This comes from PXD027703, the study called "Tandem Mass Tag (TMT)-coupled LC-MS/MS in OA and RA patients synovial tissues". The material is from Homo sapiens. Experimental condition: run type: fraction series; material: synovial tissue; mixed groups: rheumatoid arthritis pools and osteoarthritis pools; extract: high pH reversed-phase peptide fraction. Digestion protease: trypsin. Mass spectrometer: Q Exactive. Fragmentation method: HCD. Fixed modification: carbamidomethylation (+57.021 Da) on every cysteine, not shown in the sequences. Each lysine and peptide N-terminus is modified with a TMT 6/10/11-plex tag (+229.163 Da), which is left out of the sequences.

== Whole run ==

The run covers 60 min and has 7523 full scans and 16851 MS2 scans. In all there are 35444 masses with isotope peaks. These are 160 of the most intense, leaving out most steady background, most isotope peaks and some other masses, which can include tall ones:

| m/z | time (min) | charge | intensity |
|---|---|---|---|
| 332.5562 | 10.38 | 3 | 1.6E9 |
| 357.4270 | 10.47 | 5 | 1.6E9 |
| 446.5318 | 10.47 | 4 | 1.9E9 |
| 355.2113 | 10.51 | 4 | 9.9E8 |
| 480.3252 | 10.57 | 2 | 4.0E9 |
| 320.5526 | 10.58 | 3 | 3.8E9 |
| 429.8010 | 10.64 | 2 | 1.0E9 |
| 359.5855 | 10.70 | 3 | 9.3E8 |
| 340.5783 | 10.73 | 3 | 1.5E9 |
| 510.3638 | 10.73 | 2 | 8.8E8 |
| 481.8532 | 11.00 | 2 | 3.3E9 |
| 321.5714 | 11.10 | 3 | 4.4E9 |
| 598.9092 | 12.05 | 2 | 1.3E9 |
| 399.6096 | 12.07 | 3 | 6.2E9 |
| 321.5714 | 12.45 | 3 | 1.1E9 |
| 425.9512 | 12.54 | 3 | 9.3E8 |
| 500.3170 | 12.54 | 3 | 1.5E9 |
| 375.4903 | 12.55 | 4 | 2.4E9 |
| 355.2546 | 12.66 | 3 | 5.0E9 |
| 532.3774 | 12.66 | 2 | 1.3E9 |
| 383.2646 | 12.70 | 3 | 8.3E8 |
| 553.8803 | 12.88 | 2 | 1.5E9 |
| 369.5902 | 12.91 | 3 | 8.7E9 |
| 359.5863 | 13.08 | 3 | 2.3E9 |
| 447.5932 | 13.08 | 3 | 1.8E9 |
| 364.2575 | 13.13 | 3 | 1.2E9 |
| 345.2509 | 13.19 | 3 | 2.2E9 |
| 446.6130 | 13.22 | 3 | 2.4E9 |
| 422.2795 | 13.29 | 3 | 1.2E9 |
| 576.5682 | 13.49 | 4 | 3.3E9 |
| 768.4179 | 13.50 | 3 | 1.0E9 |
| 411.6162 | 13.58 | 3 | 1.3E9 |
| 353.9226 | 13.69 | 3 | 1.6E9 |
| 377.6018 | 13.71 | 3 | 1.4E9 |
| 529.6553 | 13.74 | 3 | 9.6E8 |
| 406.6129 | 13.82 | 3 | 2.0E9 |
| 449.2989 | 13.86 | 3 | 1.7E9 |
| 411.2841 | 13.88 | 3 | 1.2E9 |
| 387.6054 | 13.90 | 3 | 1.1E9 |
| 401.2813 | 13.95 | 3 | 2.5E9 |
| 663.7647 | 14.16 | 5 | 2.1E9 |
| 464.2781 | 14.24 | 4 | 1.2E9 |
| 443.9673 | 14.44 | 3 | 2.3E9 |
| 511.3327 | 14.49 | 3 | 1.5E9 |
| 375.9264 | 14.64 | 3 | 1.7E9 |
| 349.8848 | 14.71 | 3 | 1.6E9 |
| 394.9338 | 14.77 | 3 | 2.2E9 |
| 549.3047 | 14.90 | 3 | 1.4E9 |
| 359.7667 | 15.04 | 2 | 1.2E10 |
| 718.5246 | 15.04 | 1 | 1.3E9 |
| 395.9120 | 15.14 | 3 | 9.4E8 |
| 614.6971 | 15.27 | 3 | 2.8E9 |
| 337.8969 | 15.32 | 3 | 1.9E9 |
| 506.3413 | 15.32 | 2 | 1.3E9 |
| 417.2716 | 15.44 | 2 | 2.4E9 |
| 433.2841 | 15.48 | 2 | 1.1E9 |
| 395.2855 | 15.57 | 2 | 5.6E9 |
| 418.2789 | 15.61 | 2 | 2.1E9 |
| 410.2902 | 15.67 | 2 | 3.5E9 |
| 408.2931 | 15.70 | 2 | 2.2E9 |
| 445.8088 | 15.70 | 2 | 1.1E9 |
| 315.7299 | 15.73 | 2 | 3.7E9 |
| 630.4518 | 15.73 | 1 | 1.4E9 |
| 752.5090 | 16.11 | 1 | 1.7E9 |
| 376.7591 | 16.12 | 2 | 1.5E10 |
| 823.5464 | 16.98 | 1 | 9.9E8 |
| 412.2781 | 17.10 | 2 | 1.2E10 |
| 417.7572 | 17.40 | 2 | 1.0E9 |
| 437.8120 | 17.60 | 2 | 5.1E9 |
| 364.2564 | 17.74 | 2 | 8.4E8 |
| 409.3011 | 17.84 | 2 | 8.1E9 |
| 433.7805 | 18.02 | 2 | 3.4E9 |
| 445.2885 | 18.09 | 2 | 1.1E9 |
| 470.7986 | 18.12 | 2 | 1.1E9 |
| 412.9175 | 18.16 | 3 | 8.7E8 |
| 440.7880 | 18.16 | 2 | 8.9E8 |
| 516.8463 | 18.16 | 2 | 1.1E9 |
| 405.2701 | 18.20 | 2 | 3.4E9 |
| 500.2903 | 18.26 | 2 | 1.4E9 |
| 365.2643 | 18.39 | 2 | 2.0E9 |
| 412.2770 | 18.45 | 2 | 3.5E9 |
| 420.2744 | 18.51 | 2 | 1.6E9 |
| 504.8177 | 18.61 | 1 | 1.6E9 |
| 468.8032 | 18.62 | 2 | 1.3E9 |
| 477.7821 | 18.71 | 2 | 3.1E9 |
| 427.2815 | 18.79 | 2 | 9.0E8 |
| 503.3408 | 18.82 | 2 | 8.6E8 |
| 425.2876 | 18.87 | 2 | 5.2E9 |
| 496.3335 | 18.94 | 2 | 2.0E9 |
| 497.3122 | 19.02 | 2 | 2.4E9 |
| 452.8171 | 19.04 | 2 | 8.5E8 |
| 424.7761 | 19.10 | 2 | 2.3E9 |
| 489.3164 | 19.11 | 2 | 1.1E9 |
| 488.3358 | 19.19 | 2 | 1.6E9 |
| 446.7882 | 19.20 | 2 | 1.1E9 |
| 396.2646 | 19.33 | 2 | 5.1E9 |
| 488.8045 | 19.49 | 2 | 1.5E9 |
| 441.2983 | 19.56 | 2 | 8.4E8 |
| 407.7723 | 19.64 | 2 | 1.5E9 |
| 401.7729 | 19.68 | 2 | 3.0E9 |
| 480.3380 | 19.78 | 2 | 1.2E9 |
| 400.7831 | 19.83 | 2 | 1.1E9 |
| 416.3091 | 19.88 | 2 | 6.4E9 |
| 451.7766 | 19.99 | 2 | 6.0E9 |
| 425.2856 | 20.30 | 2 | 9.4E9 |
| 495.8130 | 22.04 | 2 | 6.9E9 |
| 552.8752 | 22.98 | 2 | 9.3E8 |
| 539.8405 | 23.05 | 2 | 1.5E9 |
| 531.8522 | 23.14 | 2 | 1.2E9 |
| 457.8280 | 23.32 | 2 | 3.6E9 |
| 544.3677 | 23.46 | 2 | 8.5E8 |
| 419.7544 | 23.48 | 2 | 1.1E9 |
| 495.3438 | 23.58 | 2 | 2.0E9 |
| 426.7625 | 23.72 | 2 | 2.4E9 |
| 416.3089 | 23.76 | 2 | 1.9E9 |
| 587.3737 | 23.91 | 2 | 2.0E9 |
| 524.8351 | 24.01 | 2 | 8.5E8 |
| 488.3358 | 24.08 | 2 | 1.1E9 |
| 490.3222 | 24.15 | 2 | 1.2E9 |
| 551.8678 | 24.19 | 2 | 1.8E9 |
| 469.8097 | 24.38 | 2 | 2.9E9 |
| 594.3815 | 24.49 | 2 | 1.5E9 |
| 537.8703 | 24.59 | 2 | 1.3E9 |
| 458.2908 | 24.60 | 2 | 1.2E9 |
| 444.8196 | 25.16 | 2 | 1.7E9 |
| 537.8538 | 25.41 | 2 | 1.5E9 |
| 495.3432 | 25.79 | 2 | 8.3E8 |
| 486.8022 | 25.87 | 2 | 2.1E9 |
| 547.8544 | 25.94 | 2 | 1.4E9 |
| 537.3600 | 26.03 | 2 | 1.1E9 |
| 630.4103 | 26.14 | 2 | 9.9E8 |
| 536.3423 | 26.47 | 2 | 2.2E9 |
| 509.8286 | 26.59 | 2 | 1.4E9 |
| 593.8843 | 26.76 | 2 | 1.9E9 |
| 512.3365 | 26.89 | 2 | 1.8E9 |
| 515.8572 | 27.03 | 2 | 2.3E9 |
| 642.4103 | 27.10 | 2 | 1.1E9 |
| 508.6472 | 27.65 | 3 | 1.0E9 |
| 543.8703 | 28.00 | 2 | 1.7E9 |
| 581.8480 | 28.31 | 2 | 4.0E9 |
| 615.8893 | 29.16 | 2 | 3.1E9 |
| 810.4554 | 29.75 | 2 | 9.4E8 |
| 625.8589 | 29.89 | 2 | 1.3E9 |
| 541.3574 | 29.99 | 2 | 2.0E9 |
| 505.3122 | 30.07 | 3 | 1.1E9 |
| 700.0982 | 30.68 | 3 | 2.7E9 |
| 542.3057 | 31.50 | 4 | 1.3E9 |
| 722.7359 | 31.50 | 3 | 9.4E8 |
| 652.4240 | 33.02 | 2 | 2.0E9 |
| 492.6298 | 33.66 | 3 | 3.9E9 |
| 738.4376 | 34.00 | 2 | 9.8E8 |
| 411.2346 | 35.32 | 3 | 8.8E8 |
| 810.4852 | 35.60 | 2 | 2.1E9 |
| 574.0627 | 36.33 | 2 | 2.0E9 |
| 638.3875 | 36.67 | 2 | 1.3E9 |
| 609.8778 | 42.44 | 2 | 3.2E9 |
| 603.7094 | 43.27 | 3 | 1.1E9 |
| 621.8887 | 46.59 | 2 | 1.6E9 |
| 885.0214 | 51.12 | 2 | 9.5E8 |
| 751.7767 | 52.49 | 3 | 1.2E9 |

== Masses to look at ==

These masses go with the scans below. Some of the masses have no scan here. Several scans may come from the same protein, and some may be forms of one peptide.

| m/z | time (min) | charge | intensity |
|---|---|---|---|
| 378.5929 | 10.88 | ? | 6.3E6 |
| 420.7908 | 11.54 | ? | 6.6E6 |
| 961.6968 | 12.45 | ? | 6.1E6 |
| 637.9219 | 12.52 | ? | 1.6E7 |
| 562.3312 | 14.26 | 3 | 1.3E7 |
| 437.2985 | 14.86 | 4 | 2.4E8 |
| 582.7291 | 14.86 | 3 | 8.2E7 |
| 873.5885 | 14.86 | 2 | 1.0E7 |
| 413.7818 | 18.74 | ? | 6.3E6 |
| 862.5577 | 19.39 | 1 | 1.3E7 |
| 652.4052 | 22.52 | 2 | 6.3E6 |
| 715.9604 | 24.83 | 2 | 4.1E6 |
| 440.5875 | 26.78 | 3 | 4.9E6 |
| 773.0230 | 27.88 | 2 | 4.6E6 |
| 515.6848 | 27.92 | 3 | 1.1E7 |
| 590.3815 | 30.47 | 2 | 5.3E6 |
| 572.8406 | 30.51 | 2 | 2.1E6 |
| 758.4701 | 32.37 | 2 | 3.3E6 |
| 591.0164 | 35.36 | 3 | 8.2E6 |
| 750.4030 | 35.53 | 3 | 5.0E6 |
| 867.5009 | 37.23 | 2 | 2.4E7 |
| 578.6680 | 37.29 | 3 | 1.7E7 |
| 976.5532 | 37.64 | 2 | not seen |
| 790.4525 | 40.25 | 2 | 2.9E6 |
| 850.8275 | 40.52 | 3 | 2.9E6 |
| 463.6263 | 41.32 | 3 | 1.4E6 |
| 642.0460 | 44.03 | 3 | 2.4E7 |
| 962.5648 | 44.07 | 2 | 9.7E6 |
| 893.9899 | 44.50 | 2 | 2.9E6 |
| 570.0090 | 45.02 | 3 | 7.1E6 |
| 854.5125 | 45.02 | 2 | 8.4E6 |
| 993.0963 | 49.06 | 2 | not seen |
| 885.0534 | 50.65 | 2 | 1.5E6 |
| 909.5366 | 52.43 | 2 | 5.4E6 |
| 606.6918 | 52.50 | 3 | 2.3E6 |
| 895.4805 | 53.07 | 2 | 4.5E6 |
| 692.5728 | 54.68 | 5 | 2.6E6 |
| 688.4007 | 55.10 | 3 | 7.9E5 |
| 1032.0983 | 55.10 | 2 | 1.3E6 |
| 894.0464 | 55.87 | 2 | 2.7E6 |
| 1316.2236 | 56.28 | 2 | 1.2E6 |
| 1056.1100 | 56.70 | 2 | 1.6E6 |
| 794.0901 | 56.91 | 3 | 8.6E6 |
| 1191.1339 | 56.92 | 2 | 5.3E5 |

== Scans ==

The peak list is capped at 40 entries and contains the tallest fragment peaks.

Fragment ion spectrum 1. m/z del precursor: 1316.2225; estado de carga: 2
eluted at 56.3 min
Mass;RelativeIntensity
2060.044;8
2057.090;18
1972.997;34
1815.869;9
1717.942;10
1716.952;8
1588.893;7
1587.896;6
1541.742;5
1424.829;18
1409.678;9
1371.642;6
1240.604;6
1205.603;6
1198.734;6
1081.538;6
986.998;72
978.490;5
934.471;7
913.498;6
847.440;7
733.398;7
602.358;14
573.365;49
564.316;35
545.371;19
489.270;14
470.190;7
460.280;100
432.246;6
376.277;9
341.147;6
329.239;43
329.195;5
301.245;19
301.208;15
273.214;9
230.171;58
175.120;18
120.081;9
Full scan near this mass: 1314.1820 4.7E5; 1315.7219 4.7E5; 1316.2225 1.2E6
Peak assignments: y1 +R = 175.120, y3 +GP = 329.195, y11 = 1198.734, y13 +PE = 1424.829, y14 +Y = 1587.896, y15 +E = 1716.952, y18 +PQD = 2057.090, b1 +V = 329.239, b2 +M = 460.280, b3 +I = 573.365, b6 +PQD = 913.498, b8 +EY = 1205.603, a1 = 301.245, a3 = 545.371, PQD internal = 341.147, PQDE internal = 470.190, imm(F) = 120.081, cleaved tag = 230.171, y14 isotope = 1588.893, y15 isotope = 1717.942
Best match: VMIPQDEYPEINFVGLLIGPR picked at isotope +2 (90%)

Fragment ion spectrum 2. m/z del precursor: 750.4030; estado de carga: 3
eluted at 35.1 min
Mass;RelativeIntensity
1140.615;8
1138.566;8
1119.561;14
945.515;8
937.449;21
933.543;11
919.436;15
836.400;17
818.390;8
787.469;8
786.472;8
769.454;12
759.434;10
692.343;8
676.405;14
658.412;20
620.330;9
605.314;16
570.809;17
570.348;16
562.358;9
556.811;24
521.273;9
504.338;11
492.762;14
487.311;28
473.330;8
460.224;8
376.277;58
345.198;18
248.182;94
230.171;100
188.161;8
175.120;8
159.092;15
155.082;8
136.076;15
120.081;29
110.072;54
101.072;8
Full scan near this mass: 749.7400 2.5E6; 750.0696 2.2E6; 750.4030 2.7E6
Peak assignments: no assignments
Best match: none found

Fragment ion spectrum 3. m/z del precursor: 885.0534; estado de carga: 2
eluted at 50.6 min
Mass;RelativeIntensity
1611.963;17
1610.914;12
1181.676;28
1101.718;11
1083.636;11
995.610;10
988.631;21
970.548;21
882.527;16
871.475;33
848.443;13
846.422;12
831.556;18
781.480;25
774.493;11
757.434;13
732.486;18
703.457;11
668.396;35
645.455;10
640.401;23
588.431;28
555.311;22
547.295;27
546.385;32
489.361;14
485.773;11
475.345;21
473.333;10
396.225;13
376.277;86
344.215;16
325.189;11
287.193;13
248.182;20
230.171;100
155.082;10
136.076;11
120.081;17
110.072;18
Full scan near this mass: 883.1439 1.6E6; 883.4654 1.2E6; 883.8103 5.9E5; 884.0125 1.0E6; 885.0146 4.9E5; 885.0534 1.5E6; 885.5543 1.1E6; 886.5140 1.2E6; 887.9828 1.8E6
Peak assignments: y1 +K = 376.277, y2 +V = 475.345, y3 +I = 588.431, y4 +D = 703.457, y5 +A = 774.493, y7 +TL = 988.631, y8 +I = 1101.718, b1 +G = 287.193, b2 +G = 344.215, b4 +PN = 555.311, b5 +I = 668.396, b6 +I = 781.480, b7 +T = 882.527, b8 +L = 995.610, b10 +AD = 1181.676, a5 = 640.401, GP internal = 155.082, PNI internal = 325.189, cleaved tag = 230.171
Best match: GGPNIITLADIVK (99%)

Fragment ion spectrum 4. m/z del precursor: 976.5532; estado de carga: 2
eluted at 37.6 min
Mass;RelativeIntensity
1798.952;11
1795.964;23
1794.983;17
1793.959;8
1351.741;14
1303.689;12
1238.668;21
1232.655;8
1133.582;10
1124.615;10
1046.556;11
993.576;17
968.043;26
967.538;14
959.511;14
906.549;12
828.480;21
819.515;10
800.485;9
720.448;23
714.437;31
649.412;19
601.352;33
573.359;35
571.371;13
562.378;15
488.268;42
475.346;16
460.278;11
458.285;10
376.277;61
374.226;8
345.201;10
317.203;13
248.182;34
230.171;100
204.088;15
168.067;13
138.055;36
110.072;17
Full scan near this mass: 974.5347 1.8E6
Peak assignments: y1 +K = 376.277, y2 +V = 475.346, y3 +S = 562.378, y4 +S = 649.412, y5 +A = 720.448, y6 +V = 819.515, y7 +S = 906.549, y8 +S = 993.576, y9 +M = 1124.615, y10 +N = 1238.668, y11 +I = 1351.741, b1 +S = 317.203, b2 +G = 374.226, b3 +N = 488.268, b4 +I = 601.352, b5 +I = 714.437, b6 +N = 828.480, b8 +MS = 1046.556, b9 +S = 1133.582, b10 +V = 1232.655, b11 +A = 1303.689, a3 = 460.278, a4 = 573.359, a6 = 800.485, parent-H2O²⁺ = 967.538, parent-NH3²⁺ = 968.043, cleaved tag = 230.171
Best match: SGNIINMSSVASSVK (99%)

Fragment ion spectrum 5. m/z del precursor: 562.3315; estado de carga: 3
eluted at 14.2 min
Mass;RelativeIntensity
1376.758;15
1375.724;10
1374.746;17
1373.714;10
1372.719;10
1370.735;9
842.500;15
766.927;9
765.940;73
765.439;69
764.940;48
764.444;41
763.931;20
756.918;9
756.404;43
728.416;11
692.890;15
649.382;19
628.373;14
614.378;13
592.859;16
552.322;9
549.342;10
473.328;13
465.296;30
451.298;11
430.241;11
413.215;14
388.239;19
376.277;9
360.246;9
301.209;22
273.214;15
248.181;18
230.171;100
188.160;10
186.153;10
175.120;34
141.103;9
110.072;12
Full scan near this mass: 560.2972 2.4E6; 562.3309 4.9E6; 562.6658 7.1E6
Peak assignments: y1 +R = 175.120, y4 +PAS = 430.241, y8 = 756.404, y11²⁺ +PSK = 649.382, y12²⁺ +S = 692.890, b1 +A = 301.209, b2 +S = 388.239, b5²⁺ +PSK = 465.296, b7²⁺ +PA = 549.342, b8²⁺ +S = 592.859, b9²⁺ +A = 628.373, y4-NH3 = 413.215, a1 = 273.214, a2 = 360.246, cleaved tag = 230.171
Best match: ASPSKPASAPASR (99%)

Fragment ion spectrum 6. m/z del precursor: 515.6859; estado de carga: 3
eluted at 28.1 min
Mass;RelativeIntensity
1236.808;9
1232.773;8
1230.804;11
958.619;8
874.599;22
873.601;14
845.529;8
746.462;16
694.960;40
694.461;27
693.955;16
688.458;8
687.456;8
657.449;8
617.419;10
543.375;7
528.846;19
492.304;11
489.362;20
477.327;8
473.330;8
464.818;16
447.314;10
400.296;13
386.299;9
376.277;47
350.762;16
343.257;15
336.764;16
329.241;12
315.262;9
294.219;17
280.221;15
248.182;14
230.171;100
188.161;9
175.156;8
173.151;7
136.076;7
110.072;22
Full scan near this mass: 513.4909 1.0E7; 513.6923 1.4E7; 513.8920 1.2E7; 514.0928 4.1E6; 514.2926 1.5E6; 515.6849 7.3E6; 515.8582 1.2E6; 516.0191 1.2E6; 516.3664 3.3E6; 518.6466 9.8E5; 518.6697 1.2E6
Peak assignments: y1 +K = 376.277, y2 +L = 489.362, y3 +Q = 617.419, y4 +E = 746.462, y5 +V = 845.529, y6 +L = 958.619, b1²⁺ +K = 294.219, b2²⁺ +L = 350.762, b3²⁺ +V = 400.296, b4²⁺ +E = 464.818, b5²⁺ +Q = 528.846, cleaved tag = 230.171
Best match: KLVEQLK (99%)

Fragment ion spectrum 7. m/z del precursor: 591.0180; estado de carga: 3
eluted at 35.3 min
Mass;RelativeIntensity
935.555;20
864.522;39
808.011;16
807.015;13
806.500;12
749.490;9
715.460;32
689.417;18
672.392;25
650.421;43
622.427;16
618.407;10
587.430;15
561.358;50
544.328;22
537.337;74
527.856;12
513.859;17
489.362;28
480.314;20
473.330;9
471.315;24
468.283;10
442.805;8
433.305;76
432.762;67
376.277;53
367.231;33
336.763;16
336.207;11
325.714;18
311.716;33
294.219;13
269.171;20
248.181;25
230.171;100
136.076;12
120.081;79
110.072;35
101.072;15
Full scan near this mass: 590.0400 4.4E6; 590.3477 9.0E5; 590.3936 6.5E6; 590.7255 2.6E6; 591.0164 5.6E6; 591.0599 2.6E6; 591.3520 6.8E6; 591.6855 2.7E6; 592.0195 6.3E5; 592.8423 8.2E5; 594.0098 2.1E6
Peak assignments: y1 +K = 376.277, y3 +QG = 561.358, y4 +Q = 689.417, b1 +H = 367.231, b2 +L = 480.314, b3 +G = 537.337, b3²⁺ = 269.171, b4 +I = 650.421, b4²⁺ = 325.714, b5 +V = 749.490, b6 +D = 864.522, b6²⁺ = 432.762, b7 +A = 935.555, b7²⁺ = 468.283, y3-NH3 = 544.328, y4-NH3 = 672.392, a4 = 622.427, imm(Q) = 101.072, imm(H) = 110.072, imm(F) = 120.081, cleaved tag = 230.171
Best match: HLGIVDAFQQGK (99%)

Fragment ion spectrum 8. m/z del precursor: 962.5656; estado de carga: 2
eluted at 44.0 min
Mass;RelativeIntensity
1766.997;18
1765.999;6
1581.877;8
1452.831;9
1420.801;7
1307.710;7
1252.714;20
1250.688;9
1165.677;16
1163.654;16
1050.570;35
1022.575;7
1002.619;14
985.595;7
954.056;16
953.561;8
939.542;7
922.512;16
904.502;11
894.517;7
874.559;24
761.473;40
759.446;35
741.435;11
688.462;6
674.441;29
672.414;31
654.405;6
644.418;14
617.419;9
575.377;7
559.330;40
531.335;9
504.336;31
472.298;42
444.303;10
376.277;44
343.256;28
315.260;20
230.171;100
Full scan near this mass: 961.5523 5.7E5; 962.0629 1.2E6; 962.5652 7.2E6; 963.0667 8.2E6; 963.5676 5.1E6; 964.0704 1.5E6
Peak assignments: y1 +K = 376.277, y2 +Q = 504.336, y3 +L = 617.419, y4 +G = 674.441, y5 +S = 761.473, y6 +L = 874.559, y7 +Q = 1002.619, y8 +Y = 1165.677, y9 +S = 1252.714, y11 +SL = 1452.831, y12 +E = 1581.877, b1 +L = 343.256, b2 +E = 472.298, b3 +S = 559.330, b4 +L = 672.414, b5 +S = 759.446, b6 +Y = 922.512, b7 +Q = 1050.570, b8 +L = 1163.654, b9 +S = 1250.688, b10 +G = 1307.710, b11 +L = 1420.801, y7-NH3 = 985.595, b4-H2O = 654.405, b5-H2O = 741.435, b6-H2O = 904.502, a1 = 315.260, a2 = 444.303, a3 = 531.335, a4 = 644.418, a6 = 894.517, a7 = 1022.575, parent-H2O²⁺ = 953.561, parent-NH3²⁺ = 954.056, cleaved tag = 230.171
Best match: LESLSYQLSGLQK (99%)

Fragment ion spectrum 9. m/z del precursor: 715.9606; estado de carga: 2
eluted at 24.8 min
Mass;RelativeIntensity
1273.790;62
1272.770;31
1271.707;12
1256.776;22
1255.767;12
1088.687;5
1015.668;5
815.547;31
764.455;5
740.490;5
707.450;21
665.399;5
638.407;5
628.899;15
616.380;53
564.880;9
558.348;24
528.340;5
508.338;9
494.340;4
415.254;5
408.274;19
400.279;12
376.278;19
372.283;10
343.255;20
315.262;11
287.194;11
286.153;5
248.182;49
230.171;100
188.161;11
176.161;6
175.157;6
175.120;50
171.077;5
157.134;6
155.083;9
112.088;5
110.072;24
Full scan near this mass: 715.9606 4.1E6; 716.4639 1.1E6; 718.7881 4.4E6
Peak assignments: y1 +R = 175.120, y5 = 616.380, b1 +I = 343.255, b3 +KD = 815.547, b5 +TV = 1015.668, b5²⁺ = 508.338, b6²⁺ +L = 564.880, b7 +Q = 1256.776, b7²⁺ = 628.899, y2-NH3 = 286.153, a1 = 315.262, parent-NH3²⁺ = 707.450, imm(R-NH3) = 112.088, cleaved tag = 230.171
Best match: IKDTVLQR (95%)

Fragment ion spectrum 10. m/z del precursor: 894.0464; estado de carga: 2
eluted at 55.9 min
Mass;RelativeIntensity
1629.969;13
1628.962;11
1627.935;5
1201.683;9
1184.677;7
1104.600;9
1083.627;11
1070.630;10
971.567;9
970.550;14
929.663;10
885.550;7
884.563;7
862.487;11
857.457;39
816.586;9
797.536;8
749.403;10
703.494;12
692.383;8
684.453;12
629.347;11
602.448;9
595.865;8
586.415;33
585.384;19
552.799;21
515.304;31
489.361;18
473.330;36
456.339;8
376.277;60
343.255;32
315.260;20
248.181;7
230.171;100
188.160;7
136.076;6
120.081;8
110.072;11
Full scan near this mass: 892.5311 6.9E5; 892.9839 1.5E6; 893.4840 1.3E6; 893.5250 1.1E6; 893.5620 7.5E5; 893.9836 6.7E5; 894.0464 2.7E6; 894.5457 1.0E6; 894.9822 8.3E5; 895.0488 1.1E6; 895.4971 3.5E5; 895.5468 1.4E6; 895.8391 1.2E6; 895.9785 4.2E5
Peak assignments: y1 +K = 376.277, y2 +P = 473.330, y3 +L = 586.415, b1 +L = 343.255, b2 +L = 456.339, b3 +E = 585.384, b4 +V = 684.453, b5 +L = 797.536, b6 +S = 884.563, b8 +GE = 1070.630, b9 +M = 1201.683, a1 = 315.260, cleaved tag = 230.171
Best match: LLEVLSGEMLPK (99%)

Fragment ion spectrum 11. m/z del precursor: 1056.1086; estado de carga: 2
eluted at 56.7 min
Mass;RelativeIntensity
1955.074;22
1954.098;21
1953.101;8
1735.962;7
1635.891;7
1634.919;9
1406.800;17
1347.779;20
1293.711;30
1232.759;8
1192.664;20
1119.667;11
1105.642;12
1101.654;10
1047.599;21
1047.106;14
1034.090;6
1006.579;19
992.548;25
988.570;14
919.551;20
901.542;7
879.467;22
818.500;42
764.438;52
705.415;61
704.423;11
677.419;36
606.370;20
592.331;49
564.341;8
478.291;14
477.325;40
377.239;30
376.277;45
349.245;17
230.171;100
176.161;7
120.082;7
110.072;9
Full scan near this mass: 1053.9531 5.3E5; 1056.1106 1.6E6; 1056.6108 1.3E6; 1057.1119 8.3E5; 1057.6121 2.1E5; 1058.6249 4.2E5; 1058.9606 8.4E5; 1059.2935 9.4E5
Peak assignments: y1 +K = 376.277, y2 +T = 477.325, y3 +E = 606.370, y5 +SA = 764.438, y6 +D = 879.467, y7 +L = 992.548, y8 +I = 1105.642, y9 +S = 1192.664, y10 +T = 1293.711, y11 +L = 1406.800, b1 +F = 377.239, b2 +T = 478.291, b3 +N = 592.331, b4 +L = 705.415, b5 +L = 818.500, b6 +T = 919.551, b7 +S = 1006.579, b8 +I = 1119.667, b9 +L = 1232.759, b10 +D = 1347.779, b6-H2O = 901.542, b7-H2O = 988.570, b8-H2O = 1101.654, a1 = 349.245, a3 = 564.341, a4 = 677.419, parent-H2O²⁺ = 1047.106, parent-NH3²⁺ = 1047.599, imm(F) = 120.082, cleaved tag = 230.171
Best match: FTNLLTSILDSAETK (99%)

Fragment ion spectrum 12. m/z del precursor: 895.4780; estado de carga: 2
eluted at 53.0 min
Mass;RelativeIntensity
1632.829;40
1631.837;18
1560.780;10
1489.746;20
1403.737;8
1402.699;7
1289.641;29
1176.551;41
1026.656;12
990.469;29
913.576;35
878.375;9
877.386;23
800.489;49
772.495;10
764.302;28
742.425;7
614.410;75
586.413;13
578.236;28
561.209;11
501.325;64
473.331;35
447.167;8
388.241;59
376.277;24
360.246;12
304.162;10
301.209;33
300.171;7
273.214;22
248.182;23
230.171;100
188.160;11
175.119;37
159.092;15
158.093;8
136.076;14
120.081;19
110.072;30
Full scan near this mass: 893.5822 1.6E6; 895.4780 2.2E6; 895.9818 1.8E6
Peak assignments: y1 +R = 175.119, y2 +E = 304.162, y4 +NC = 578.236, y6 +GE = 764.302, y7 +I = 877.386, y8 +L = 990.469, y9 +W = 1176.551, y10 +L = 1289.641, y12 +SI = 1489.746, b1 +A = 301.209, b2 +S = 388.241, b3 +I = 501.325, b4 +L = 614.410, b5 +W = 800.489, b6 +L = 913.576, b7 +I = 1026.656, y1-NH3 = 158.093, y3-NH3 = 447.167, y4-NH3 = 561.209, a1 = 273.214, a2 = 360.246, a3 = 473.331, a4 = 586.413, a5 = 772.495, LW internal = 300.171, imm(W) = 159.092, cleaved tag = 230.171
Best match: ASILWLIGENCER (99%)

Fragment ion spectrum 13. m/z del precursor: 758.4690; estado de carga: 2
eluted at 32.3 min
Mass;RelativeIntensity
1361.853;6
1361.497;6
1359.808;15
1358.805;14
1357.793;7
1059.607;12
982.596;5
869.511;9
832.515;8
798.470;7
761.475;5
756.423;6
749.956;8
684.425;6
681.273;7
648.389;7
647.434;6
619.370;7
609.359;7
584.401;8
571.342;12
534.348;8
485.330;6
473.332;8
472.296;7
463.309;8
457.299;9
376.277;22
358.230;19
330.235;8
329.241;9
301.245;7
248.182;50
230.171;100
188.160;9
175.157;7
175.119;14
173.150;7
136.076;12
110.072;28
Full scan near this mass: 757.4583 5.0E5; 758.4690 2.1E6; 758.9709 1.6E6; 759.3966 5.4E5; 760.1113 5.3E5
Peak assignments: y1 +K = 376.277, y2 +S = 463.309, y3 +A = 534.348, y4 +L = 647.434, y6 +NA = 832.515, b1 +Q = 358.230, b2 +V = 457.299, b3 +N = 571.342, b4 +I = 684.425, b5 +N = 798.470, b6 +A = 869.511, b7 +L = 982.596, a1 = 330.235, parent-NH3²⁺ = 749.956, cleaved tag = 230.171
Best match: QVNINALASK (99%)

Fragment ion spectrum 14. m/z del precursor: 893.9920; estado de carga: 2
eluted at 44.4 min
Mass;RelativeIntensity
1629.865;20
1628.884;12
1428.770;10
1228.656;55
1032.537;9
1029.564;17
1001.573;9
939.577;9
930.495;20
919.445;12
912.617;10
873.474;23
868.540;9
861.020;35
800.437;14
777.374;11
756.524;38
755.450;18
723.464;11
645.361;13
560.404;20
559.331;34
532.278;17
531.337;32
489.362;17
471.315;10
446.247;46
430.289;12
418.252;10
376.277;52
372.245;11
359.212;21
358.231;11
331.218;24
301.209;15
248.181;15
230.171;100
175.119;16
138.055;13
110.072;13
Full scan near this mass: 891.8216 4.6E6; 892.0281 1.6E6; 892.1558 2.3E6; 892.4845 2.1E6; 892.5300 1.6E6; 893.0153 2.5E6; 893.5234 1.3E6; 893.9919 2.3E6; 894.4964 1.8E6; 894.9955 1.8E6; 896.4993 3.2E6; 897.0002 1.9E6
Peak assignments: y1 +R = 175.119, y6 = 777.374, y8 +AA = 919.445, y9 +I = 1032.537, y11 +PV = 1228.656, y13 +SL = 1428.770, b1 +E = 359.212, b2 +S = 446.247, b3 +L = 559.331, b5 +PV = 755.450, b6 +I = 868.540, b7 +A = 939.577, a1 = 331.218, a2 = 418.252, a3 = 531.337, cleaved tag = 230.171
Best match: ESLPVIAAPSMWTR (99%)

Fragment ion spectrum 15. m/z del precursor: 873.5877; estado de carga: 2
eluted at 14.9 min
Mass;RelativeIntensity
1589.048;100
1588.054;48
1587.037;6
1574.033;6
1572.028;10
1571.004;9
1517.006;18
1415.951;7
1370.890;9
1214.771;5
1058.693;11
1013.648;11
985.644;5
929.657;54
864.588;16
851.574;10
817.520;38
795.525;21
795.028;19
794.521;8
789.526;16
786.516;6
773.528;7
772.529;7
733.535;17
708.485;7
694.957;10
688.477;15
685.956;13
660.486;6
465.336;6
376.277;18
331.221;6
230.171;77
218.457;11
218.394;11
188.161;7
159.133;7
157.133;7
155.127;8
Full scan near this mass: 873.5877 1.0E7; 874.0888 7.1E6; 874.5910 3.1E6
Peak assignments: y1 +K = 376.277, y2 +K = 733.535, y4 +PV = 929.657, y4²⁺ = 465.336, y5 +E = 1058.693, y6 +K = 1415.951, y6²⁺ = 708.485, b1 +T = 331.221, b2 +K = 688.477, b3 +E = 817.520, b5 +PV = 1013.648, b6 +K = 1370.890, b6²⁺ = 685.956, a2 = 660.486, a3 = 789.526, a5 = 985.644, parent-H2O²⁺ = 864.588, cleaved tag = 230.171
Best match: TKEPVKK (98%)

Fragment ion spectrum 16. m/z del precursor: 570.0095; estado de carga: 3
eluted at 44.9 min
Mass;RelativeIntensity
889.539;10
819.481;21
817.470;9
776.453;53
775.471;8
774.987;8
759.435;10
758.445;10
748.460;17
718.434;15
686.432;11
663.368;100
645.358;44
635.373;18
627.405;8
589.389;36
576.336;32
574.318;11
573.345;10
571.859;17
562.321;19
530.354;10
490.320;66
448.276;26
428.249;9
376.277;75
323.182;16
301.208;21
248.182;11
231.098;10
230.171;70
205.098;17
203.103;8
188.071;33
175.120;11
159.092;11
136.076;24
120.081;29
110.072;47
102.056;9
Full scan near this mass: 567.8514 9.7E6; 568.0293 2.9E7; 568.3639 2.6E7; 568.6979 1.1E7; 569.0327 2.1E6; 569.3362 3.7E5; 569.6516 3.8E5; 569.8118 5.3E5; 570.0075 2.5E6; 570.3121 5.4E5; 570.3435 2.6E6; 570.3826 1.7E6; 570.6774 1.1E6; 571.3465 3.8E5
Peak assignments: y1 +K = 376.277, y2 +N = 490.320, y3 +V = 589.389, y4 +E = 718.434, y5 +T = 819.481, b1 +A = 301.208, b2 +F = 448.276, b3 +Q = 576.336, b4 +S = 663.368, b5 +L = 776.453, b6 +L = 889.539, b4-H2O = 645.358, b5-H2O = 758.445, a4 = 635.373, a5 = 748.460, TE-CO internal = 203.103, TE internal = 231.098, imm(E) = 102.056, imm(F) = 120.081, cleaved tag = 230.171
Best match: AFQSLLTEVNK (99%)

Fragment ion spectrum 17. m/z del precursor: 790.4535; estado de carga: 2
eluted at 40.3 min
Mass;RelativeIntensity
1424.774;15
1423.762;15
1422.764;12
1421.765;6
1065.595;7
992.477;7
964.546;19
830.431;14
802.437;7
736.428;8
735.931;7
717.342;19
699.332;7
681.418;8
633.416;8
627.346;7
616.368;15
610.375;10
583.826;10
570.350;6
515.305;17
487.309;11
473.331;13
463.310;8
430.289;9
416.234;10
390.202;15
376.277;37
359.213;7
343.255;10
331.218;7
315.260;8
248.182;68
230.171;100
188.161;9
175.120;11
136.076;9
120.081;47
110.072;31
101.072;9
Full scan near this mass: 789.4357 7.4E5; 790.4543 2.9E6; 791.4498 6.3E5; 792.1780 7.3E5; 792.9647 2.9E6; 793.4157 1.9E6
Peak assignments: y1 +K = 376.277, y3 +SF = 610.375, y4 +A = 681.418, y6 +PW = 964.546, y7 +T = 1065.595, b1 +E = 359.213, b2 +G = 416.234, b3 +V = 515.305, a1 = 331.218, a3 = 487.309, imm(F) = 120.081, cleaved tag = 230.171
Best match: EGVTPWASFK (90%)

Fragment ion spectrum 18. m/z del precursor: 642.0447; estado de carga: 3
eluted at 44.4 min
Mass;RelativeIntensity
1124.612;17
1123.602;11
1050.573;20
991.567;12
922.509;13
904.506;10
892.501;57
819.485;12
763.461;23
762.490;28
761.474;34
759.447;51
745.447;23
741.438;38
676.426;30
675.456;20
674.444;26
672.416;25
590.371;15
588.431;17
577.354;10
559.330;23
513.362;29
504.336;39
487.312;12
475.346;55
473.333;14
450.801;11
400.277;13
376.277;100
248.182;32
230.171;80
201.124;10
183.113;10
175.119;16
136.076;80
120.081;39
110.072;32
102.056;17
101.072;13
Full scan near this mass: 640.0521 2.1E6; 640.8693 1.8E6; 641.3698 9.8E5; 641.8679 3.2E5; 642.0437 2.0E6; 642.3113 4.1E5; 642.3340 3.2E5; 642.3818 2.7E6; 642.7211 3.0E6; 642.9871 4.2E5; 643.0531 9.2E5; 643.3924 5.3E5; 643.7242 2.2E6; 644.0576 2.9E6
The same neutral mass as scan 8, in a different charge state and at about the same time. The peaks in common include scan 8's b4, b5, b6, b7, y1, y2, y4 and y5.
Peak assignments: y1 +K = 376.277, y2 +Q = 504.336, y4 +GL = 674.444, y5 +S = 761.474, b3 +LES = 559.330, b4 +L = 672.416, b5 +S = 759.447, b6 +Y = 922.509, b7 +Q = 1050.573, y2-NH3 = 487.312, b5-H2O = 741.438, b6-H2O = 904.506, SL-H2O internal = 183.113, SL internal = 201.124, imm(Q) = 101.072, imm(E) = 102.056, imm(Y) = 136.076, cleaved tag = 230.171
Best match: LESLSYQLSGLQK (99%)

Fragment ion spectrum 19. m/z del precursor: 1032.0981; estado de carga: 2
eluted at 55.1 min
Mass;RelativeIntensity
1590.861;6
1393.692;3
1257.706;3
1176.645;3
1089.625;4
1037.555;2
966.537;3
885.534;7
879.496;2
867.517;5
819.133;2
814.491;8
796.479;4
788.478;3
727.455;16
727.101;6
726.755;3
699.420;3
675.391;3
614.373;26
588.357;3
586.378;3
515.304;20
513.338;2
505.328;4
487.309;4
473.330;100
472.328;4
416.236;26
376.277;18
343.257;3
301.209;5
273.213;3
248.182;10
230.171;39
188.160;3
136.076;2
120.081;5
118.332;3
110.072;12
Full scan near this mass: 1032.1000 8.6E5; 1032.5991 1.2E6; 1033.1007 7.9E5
Peak assignments: y1 +K = 376.277, y2 +P = 473.330, y3 +D = 588.357, y4 +S = 675.391, y5 +L = 788.478, b1 +A = 301.209, b2 +D = 416.236, b3 +V = 515.304, b4 +V = 614.373, b5 +I = 727.455, b6 +S = 814.491, b7 +A = 885.534, b9 +FG = 1089.625, b10 +S = 1176.645, b14 = 1590.861, b6-H2O = 796.479, b7-H2O = 867.517, b11-H2O = 1257.706, a1 = 273.213, a3 = 487.309, a4 = 586.378, imm(F) = 120.081, cleaved tag = 230.171
Best match: ADVVISAFGSVLSDPK (99%)

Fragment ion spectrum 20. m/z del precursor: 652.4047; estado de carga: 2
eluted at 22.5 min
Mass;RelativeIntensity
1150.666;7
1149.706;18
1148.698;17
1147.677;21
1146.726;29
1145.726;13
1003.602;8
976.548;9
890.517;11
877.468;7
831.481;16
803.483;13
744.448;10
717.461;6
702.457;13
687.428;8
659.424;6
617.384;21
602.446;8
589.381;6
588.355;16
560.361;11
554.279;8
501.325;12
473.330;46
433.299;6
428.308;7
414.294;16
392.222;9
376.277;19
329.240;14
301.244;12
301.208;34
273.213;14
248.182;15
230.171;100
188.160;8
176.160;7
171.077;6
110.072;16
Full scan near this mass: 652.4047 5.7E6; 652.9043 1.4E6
Peak assignments: y1 +K = 376.277, y2 +P = 473.330, y3 +S = 560.361, y4 +G = 617.384, y6 +SV = 803.483, y7 +S = 890.517, y8 +L = 1003.602, b1 +A = 301.208, b2 +L = 414.294, b3 +S = 501.325, b4 +S = 588.355, b5 +V = 687.428, b6 +G = 744.448, b7 +S = 831.481, a1 = 273.213, cleaved tag = 230.171
Best match: ALSSVGSPK (99%)

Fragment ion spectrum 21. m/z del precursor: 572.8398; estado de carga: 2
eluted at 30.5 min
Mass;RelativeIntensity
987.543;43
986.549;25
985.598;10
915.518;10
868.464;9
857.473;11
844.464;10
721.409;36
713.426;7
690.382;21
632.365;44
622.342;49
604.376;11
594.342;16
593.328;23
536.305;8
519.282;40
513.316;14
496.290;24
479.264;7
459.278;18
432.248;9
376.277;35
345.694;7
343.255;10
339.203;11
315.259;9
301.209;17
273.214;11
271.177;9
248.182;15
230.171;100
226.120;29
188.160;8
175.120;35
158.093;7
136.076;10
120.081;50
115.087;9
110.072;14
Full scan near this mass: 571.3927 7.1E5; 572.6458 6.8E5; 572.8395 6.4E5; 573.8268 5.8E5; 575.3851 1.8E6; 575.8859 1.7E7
Peak assignments: y1 +R = 175.120, y4 +PQI = 513.316, y6 +SI = 713.426, y7 +M = 844.464, b1 +A = 301.209, b2 +M = 432.248, b3 +S = 519.282, b4 +I = 632.365, b6 +PQ = 857.473, y1-NH3 = 158.093, y2-NH3 = 271.177, y4-NH3 = 496.290, a1 = 273.214, IPQ internal = 339.203, cleaved tag = 230.171
Best match: AMSIPQIR (99%)

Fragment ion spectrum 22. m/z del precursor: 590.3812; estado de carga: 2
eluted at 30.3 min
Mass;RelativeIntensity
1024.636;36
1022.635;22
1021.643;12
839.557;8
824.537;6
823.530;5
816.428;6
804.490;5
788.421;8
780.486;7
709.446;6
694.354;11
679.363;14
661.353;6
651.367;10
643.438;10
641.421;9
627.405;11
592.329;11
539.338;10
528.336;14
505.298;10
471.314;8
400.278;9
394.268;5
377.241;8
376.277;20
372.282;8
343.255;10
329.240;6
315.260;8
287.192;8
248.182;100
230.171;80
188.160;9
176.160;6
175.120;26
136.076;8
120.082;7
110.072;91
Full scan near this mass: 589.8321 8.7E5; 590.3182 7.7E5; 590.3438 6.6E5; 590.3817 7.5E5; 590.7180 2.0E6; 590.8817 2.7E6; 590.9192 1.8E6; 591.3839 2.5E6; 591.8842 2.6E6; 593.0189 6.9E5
Peak assignments: y1 +K = 376.277, y2 +Y = 539.338, y4 +GL = 709.446, y5 +A = 780.486, b1 +G = 287.192, b2 +I = 400.278, b3 +A = 471.314, b4 +G = 528.336, b5 +L = 641.421, b6 +Y = 804.490, a2 = 372.282, imm(Y) = 136.076, cleaved tag = 230.171
Best match: GIAGLYK (99%)

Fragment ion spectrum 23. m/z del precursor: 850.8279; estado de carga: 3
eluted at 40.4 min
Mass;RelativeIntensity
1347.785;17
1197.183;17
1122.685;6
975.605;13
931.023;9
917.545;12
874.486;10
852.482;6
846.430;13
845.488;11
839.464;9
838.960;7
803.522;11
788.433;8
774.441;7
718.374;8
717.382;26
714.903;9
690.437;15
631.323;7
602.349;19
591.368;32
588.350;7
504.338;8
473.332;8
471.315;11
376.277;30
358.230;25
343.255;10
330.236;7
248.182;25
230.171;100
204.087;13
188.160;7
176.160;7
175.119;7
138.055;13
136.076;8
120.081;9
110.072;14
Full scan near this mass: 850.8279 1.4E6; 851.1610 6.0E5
Peak assignments: y1 +K = 376.277, y2 +Q = 504.338, y3 +S = 591.368, y4 +V = 690.437, y5 +L = 803.522, y7 +TA = 975.605, y8 +F = 1122.685, y10 +PQ = 1347.785, y12²⁺ +EK = 917.545, b1 +Q = 358.230, b2 +L = 471.315, b3 +M = 602.349, b4 +D = 717.382, b5 +E = 846.430, b8²⁺ +KPQ = 714.903, b9²⁺ +F = 788.433, b10²⁺ +T = 838.960, b11²⁺ +A = 874.486, b12²⁺ +L = 931.023, a1 = 330.236, imm(F) = 120.081, cleaved tag = 230.171, b10²⁺ isotope = 839.464
Best match: QLMDEKPQFTALVSQK (99%)

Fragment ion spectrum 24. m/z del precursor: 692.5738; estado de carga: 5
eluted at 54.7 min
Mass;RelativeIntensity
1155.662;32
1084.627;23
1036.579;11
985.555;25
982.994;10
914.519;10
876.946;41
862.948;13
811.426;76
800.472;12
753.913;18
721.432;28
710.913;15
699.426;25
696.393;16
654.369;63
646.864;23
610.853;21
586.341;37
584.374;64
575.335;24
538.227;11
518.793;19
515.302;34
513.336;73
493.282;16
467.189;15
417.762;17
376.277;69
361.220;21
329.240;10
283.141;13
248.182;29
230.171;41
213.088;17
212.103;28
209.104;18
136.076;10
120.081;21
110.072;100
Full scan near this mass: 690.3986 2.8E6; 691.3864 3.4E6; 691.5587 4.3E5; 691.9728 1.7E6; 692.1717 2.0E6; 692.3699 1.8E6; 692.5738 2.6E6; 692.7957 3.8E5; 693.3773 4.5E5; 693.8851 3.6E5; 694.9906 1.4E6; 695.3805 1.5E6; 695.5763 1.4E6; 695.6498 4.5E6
Peak assignments: no assignments
Best match: no peptide assigned

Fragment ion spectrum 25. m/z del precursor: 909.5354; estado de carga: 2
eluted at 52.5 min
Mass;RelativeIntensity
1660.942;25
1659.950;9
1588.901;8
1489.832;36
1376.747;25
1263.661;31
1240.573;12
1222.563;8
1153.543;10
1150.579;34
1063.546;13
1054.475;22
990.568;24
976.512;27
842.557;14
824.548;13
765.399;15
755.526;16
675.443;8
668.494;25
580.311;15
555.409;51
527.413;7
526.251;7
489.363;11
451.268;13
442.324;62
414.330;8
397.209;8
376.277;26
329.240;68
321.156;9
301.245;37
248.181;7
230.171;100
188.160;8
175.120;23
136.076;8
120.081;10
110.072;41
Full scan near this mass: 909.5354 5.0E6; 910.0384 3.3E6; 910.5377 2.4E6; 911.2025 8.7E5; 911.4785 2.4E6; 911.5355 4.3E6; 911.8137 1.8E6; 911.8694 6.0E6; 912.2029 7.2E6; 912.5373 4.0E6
Peak assignments: y1 +R = 175.120, y3 +LY = 451.268, y4 +E = 580.311, y8 = 976.512, y9 +S = 1063.546, y10 +S = 1150.579, y11 +L = 1263.661, y12 +L = 1376.747, y13 +L = 1489.832, b1 +V = 329.240, b2 +L = 442.324, b3 +L = 555.409, b4 +L = 668.494, b5 +S = 755.526, b6 +S = 842.557, y2-NH3 = 321.156, b6-H2O = 824.548, a1 = 301.245, a2 = 414.330, a3 = 527.413, PGLE internal = 397.209, PGLEE internal = 526.251, imm(Y) = 136.076, cleaved tag = 230.171
Best match: VLLLSSPGLEELYR (99%)

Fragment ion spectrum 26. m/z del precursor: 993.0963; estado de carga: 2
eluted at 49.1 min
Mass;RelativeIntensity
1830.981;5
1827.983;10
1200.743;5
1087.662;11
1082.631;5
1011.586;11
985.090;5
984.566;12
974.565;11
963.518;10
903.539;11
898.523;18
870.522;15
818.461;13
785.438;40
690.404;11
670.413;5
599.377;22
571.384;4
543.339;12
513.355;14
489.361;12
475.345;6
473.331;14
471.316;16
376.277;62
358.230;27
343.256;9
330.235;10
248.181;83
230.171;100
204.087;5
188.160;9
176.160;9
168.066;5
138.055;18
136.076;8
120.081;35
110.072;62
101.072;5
Peak assignments: y1 +K = 376.277, y2 +L = 489.361, y6 = 903.539, y7 +A = 974.565, y8 +L = 1087.662, y9 +I = 1200.743, b1 +Q = 358.230, b2 +L = 471.316, b3 +Q = 599.377, b4 +A = 670.413, b5 +D = 785.438, b6 +I = 898.523, b7 +L = 1011.586, b8 +A = 1082.631, a1 = 330.235, a3 = 571.384, a6 = 870.522, parent-NH3²⁺ = 984.566, imm(Q) = 101.072, cleaved tag = 230.171
Best match: QLQADILAATQNLK (99%)

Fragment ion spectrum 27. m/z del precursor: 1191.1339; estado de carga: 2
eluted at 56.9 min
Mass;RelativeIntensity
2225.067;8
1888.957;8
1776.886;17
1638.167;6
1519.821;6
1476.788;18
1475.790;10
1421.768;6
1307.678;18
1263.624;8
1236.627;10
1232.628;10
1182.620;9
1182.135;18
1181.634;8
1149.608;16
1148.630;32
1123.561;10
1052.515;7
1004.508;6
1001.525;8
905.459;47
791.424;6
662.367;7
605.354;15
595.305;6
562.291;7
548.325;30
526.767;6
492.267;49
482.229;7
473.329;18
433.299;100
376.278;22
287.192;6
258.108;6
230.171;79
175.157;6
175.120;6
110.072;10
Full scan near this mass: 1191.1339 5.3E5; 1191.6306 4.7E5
Peak assignments: y1 +R = 175.120, y10 = 1148.630, y11 +D = 1263.624, y13 +VI = 1475.790, y17 = 1888.957, b2 +FD = 492.267, b3 +L = 605.354, b4 +G = 662.367, b6 +QD = 905.459, b7 +V = 1004.508, b9 +ID = 1232.628, parent-H2O²⁺ = 1181.634, parent-NH3²⁺ = 1182.135, imm(H) = 110.072, cleaved tag = 230.171, y13 isotope = 1476.788
Best match: FDLGQDVIDFTGHALALYR picked at isotope +1 (90%)

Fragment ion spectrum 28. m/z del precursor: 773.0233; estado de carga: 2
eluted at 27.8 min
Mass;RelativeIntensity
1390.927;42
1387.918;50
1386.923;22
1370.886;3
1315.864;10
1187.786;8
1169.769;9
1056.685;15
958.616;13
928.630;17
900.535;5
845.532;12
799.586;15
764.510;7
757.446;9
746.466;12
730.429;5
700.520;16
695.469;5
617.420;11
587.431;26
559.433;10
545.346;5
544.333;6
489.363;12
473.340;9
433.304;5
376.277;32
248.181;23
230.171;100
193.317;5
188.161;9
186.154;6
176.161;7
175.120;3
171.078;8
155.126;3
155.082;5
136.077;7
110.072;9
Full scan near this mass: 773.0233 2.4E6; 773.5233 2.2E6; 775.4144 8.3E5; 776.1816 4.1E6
Same neutral mass as scan 6, in a different charge state and at about the same time. The peaks in common include that scan's y1, y2, y3, y4, y5 and y6.
Peak assignments: y1 +K = 376.277, y2 +L = 489.363, y3 +Q = 617.420, y4 +E = 746.466, y5 +V = 845.532, y6 +L = 958.616, b1 +K = 587.431, b2 +L = 700.520, b3 +V = 799.586, b4 +E = 928.630, b5 +Q = 1056.685, b6 +L = 1169.769, a1 = 559.433, parent-NH3²⁺ = 764.510, cleaved tag = 230.171
Best match: KLVEQLK (99%)

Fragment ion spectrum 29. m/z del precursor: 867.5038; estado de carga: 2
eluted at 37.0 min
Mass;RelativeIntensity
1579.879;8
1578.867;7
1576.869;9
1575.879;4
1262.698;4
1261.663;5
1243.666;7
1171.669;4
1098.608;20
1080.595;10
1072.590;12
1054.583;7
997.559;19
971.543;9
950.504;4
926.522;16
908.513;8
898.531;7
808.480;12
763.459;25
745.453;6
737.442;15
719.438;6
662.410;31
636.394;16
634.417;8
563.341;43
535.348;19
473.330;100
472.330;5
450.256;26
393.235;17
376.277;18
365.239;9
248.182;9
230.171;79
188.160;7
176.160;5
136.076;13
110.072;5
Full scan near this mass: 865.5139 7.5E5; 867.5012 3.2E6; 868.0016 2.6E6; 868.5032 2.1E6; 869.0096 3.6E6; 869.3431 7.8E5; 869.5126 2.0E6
Peak assignments: y1 +K = 376.277, y2 +P = 473.330, y3 +Y = 636.394, y4 +T = 737.442, y5 +A = 808.480, y6 +Y = 971.543, y7 +T = 1072.590, y8 +V = 1171.669, b1 +Y = 393.235, b2 +G = 450.256, b3 +L = 563.341, b4 +V = 662.410, b5 +T = 763.459, b6 +Y = 926.522, b7 +A = 997.559, b8 +T = 1098.608, b9 +Y = 1261.663, y4-H2O = 719.438, y7-H2O = 1054.583, b5-H2O = 745.453, b6-H2O = 908.513, b8-H2O = 1080.595, b9-H2O = 1243.666, a1 = 365.239, a3 = 535.348, a4 = 634.417, a6 = 898.531, imm(Y) = 136.076, cleaved tag = 230.171
Best match: YGLVTYATYPK (99%)

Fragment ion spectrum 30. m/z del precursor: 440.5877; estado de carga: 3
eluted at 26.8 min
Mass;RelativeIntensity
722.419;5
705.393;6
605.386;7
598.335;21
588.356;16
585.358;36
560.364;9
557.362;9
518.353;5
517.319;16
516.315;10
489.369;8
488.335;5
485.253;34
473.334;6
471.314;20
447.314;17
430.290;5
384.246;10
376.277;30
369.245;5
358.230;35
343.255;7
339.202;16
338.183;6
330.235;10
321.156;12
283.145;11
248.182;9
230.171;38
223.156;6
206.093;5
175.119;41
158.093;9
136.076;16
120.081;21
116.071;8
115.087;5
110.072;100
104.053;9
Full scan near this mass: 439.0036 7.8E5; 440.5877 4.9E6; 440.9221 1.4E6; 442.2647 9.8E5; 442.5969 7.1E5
Peak assignments: y1 +R = 175.119, y2 +Y = 338.183, y3 +F = 485.253, y4 +I = 598.335, b1 +Q = 358.230, b2 +I = 471.314, b3 +N = 585.358, b4 +H = 722.419, y1-NH3 = 158.093, y2-NH3 = 321.156, b4-NH3 = 705.393, a1 = 330.235, a3 = 557.362, imm(H) = 110.072, imm(F) = 120.081, imm(Y) = 136.076, cleaved tag = 230.171
Best match: QINHIFYR (99%)

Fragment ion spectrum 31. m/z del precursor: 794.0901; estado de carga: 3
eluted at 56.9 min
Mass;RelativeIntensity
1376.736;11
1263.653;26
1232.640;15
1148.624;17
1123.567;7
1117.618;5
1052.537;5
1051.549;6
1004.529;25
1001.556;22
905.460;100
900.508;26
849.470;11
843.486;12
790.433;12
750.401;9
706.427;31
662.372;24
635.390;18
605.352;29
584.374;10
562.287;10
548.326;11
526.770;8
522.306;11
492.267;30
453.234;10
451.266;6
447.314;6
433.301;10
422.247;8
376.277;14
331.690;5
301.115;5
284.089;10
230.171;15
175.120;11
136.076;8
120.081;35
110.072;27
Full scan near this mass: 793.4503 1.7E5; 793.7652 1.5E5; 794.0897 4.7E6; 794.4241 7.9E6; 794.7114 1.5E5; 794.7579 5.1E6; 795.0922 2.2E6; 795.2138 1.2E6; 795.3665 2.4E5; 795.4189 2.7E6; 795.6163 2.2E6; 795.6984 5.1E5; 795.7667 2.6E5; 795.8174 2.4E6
Peak assignments: y1 +R = 175.120, y3 +LY = 451.266, y4 +A = 522.306, y5 +L = 635.390, y6 +A = 706.427, y7 +H = 843.486, y7²⁺ = 422.247, y8 +G = 900.508, y9 +T = 1001.556, y10 +F = 1148.624, y11 +D = 1263.653, y12 +I = 1376.736, b2 +FD = 492.267, b3 +L = 605.352, b4 +G = 662.372, b5 +Q = 790.433, b6 +D = 905.460, b7 +V = 1004.529, b8 +I = 1117.618, b9 +D = 1232.640, GQD internal = 301.115, imm(H) = 110.072, imm(F) = 120.081, imm(Y) = 136.076, cleaved tag = 230.171
Best match: FDLGQDVIDFTGHALALYR (99%)

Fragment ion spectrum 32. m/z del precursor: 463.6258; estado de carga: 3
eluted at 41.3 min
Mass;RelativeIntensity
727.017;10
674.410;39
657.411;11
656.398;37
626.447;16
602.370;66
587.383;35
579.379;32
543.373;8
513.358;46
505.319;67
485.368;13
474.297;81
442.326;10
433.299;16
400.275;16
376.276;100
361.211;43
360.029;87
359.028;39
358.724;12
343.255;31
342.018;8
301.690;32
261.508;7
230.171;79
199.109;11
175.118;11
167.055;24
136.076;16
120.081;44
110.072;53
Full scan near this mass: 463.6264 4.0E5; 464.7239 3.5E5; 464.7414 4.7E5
Peak assignments: y1 +K = 376.276, y2 +E = 505.319, y3 +P = 602.370, y3²⁺ = 301.690, b1 +M = 361.211, b2 +L = 474.297, b3 +L = 587.383, b4 +S = 674.410, b4-H2O = 656.398, cleaved tag = 230.171
Best match: MLLSLPEK (99%)

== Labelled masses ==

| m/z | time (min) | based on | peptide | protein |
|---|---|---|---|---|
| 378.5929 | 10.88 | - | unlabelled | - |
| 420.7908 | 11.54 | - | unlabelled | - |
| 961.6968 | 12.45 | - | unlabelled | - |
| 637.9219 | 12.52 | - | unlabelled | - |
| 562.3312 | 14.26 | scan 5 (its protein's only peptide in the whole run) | ASPSKPASAPASR | MAP4 (rests on one peptide) |
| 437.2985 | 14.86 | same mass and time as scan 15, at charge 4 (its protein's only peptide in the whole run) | TKEPVKK | HNRNPD (rests on one peptide) |
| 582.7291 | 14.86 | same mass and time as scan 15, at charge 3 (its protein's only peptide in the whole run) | TKEPVKK | HNRNPD (rests on one peptide) |
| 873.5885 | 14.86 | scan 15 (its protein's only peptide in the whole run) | TKEPVKK | HNRNPD (rests on one peptide) |
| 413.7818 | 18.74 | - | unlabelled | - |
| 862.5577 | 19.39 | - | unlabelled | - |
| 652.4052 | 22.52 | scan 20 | ALSSVGSPK | CD109 |
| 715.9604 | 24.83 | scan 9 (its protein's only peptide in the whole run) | IKDTVLQR | GART (rests on one peptide) |
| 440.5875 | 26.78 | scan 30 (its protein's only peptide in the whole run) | QINHIFYR | PPP2R5D (rests on one peptide) |
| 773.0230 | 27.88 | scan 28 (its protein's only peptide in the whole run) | KLVEQLK | PHKA2 (or a close relative) (rests on one peptide) |
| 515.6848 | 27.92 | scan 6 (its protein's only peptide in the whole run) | KLVEQLK | PHKA2 (or a close relative) (rests on one peptide) |
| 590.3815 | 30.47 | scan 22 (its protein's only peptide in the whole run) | GIAGLYK | SLC25A22 (rests on one peptide) |
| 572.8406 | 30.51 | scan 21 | AMSIPQIR | DPYD |
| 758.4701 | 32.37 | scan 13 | QVNINALASK | CFB |
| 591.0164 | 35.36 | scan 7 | HLGIVDAFQQGK | SERPINB9 |
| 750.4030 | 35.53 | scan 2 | unlabelled | - |
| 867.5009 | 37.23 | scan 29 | YGLVTYATYPK | CFB |
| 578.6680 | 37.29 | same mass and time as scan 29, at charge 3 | YGLVTYATYPK | CFB |
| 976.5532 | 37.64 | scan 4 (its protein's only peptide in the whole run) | SGNIINMSSVASSVK | BDH2 (rests on one peptide) |
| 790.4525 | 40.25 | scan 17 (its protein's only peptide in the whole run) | EGVTPWASFK | AKAP12 (rests on one peptide) |
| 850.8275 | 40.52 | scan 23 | QLMDEKPQFTALVSQK | SPTB |
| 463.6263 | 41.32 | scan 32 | MLLSLPEK | CCAR2 |
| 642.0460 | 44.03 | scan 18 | LESLSYQLSGLQK | LMNB2 |
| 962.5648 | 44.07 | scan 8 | LESLSYQLSGLQK | LMNB2 |
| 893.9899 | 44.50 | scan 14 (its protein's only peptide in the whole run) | ESLPVIAAPSMWTR | ACBD3 (rests on one peptide) |
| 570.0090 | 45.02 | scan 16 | AFQSLLTEVNK | SERPINB9 |
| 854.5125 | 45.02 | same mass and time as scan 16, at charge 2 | AFQSLLTEVNK | SERPINB9 |
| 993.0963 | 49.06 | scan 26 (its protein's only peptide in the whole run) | QLQADILAATQNLK | TMEM119 (rests on one peptide) |
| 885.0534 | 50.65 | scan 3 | GGPNIITLADIVK | CSNK2A1 (or a close relative) |
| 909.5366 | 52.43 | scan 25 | VLLLSSPGLEELYR | CCAR2 |
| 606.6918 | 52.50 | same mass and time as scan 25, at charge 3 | VLLLSSPGLEELYR | CCAR2 |
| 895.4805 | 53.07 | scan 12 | ASILWLIGENCER | AP3B1 |
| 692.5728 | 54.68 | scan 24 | unlabelled | - |
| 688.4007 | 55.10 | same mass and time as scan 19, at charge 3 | ADVVISAFGSVLSDPK | DPYD |
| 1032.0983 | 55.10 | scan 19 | ADVVISAFGSVLSDPK | DPYD |
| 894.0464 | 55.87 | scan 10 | LLEVLSGEMLPK | SPTB |
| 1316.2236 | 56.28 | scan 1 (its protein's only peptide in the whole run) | VMIPQDEYPEINFVGLLIGPR picked at isotope +2 | SF1 (rests on one peptide) |
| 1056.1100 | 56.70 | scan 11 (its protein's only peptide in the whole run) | FTNLLTSILDSAETK | KYNU (rests on one peptide) |
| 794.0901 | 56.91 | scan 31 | FDLGQDVIDFTGHALALYR | GDI2 (or a close relative) |
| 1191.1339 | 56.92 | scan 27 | FDLGQDVIDFTGHALALYR picked at isotope +1 | GDI2 (or a close relative) |

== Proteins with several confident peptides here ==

- Scans 7 and 16: 2 peptides of Serpin B9 (SERPINB9, P50453). These scans cover residues 69-79 and 286-297 of its 376 residues.
- Scans 10 and 23: 2 peptides of Spectrin beta chain, erythrocytic (SPTB, P11277). These scans cover residues 91-102 and 1338-1353 of its 2137 residues.
- Scans 13 and 29: 2 peptides of Complement factor B (CFB, P00751). These scans cover residues 309-319 and 436-445 of its 764 residues.
- Scans 19 and 21: 2 peptides of Dihydropyrimidine dehydrogenase [NADP(+)] (DPYD, Q12882). These scans cover residues 165-172 and 431-446 of its 1025 residues.
- Scans 25 and 32: 2 peptides of Cell cycle and apoptosis regulator protein 2 (CCAR2, Q8N163). These scans cover residues 310-323 and 559-566 of its 923 residues.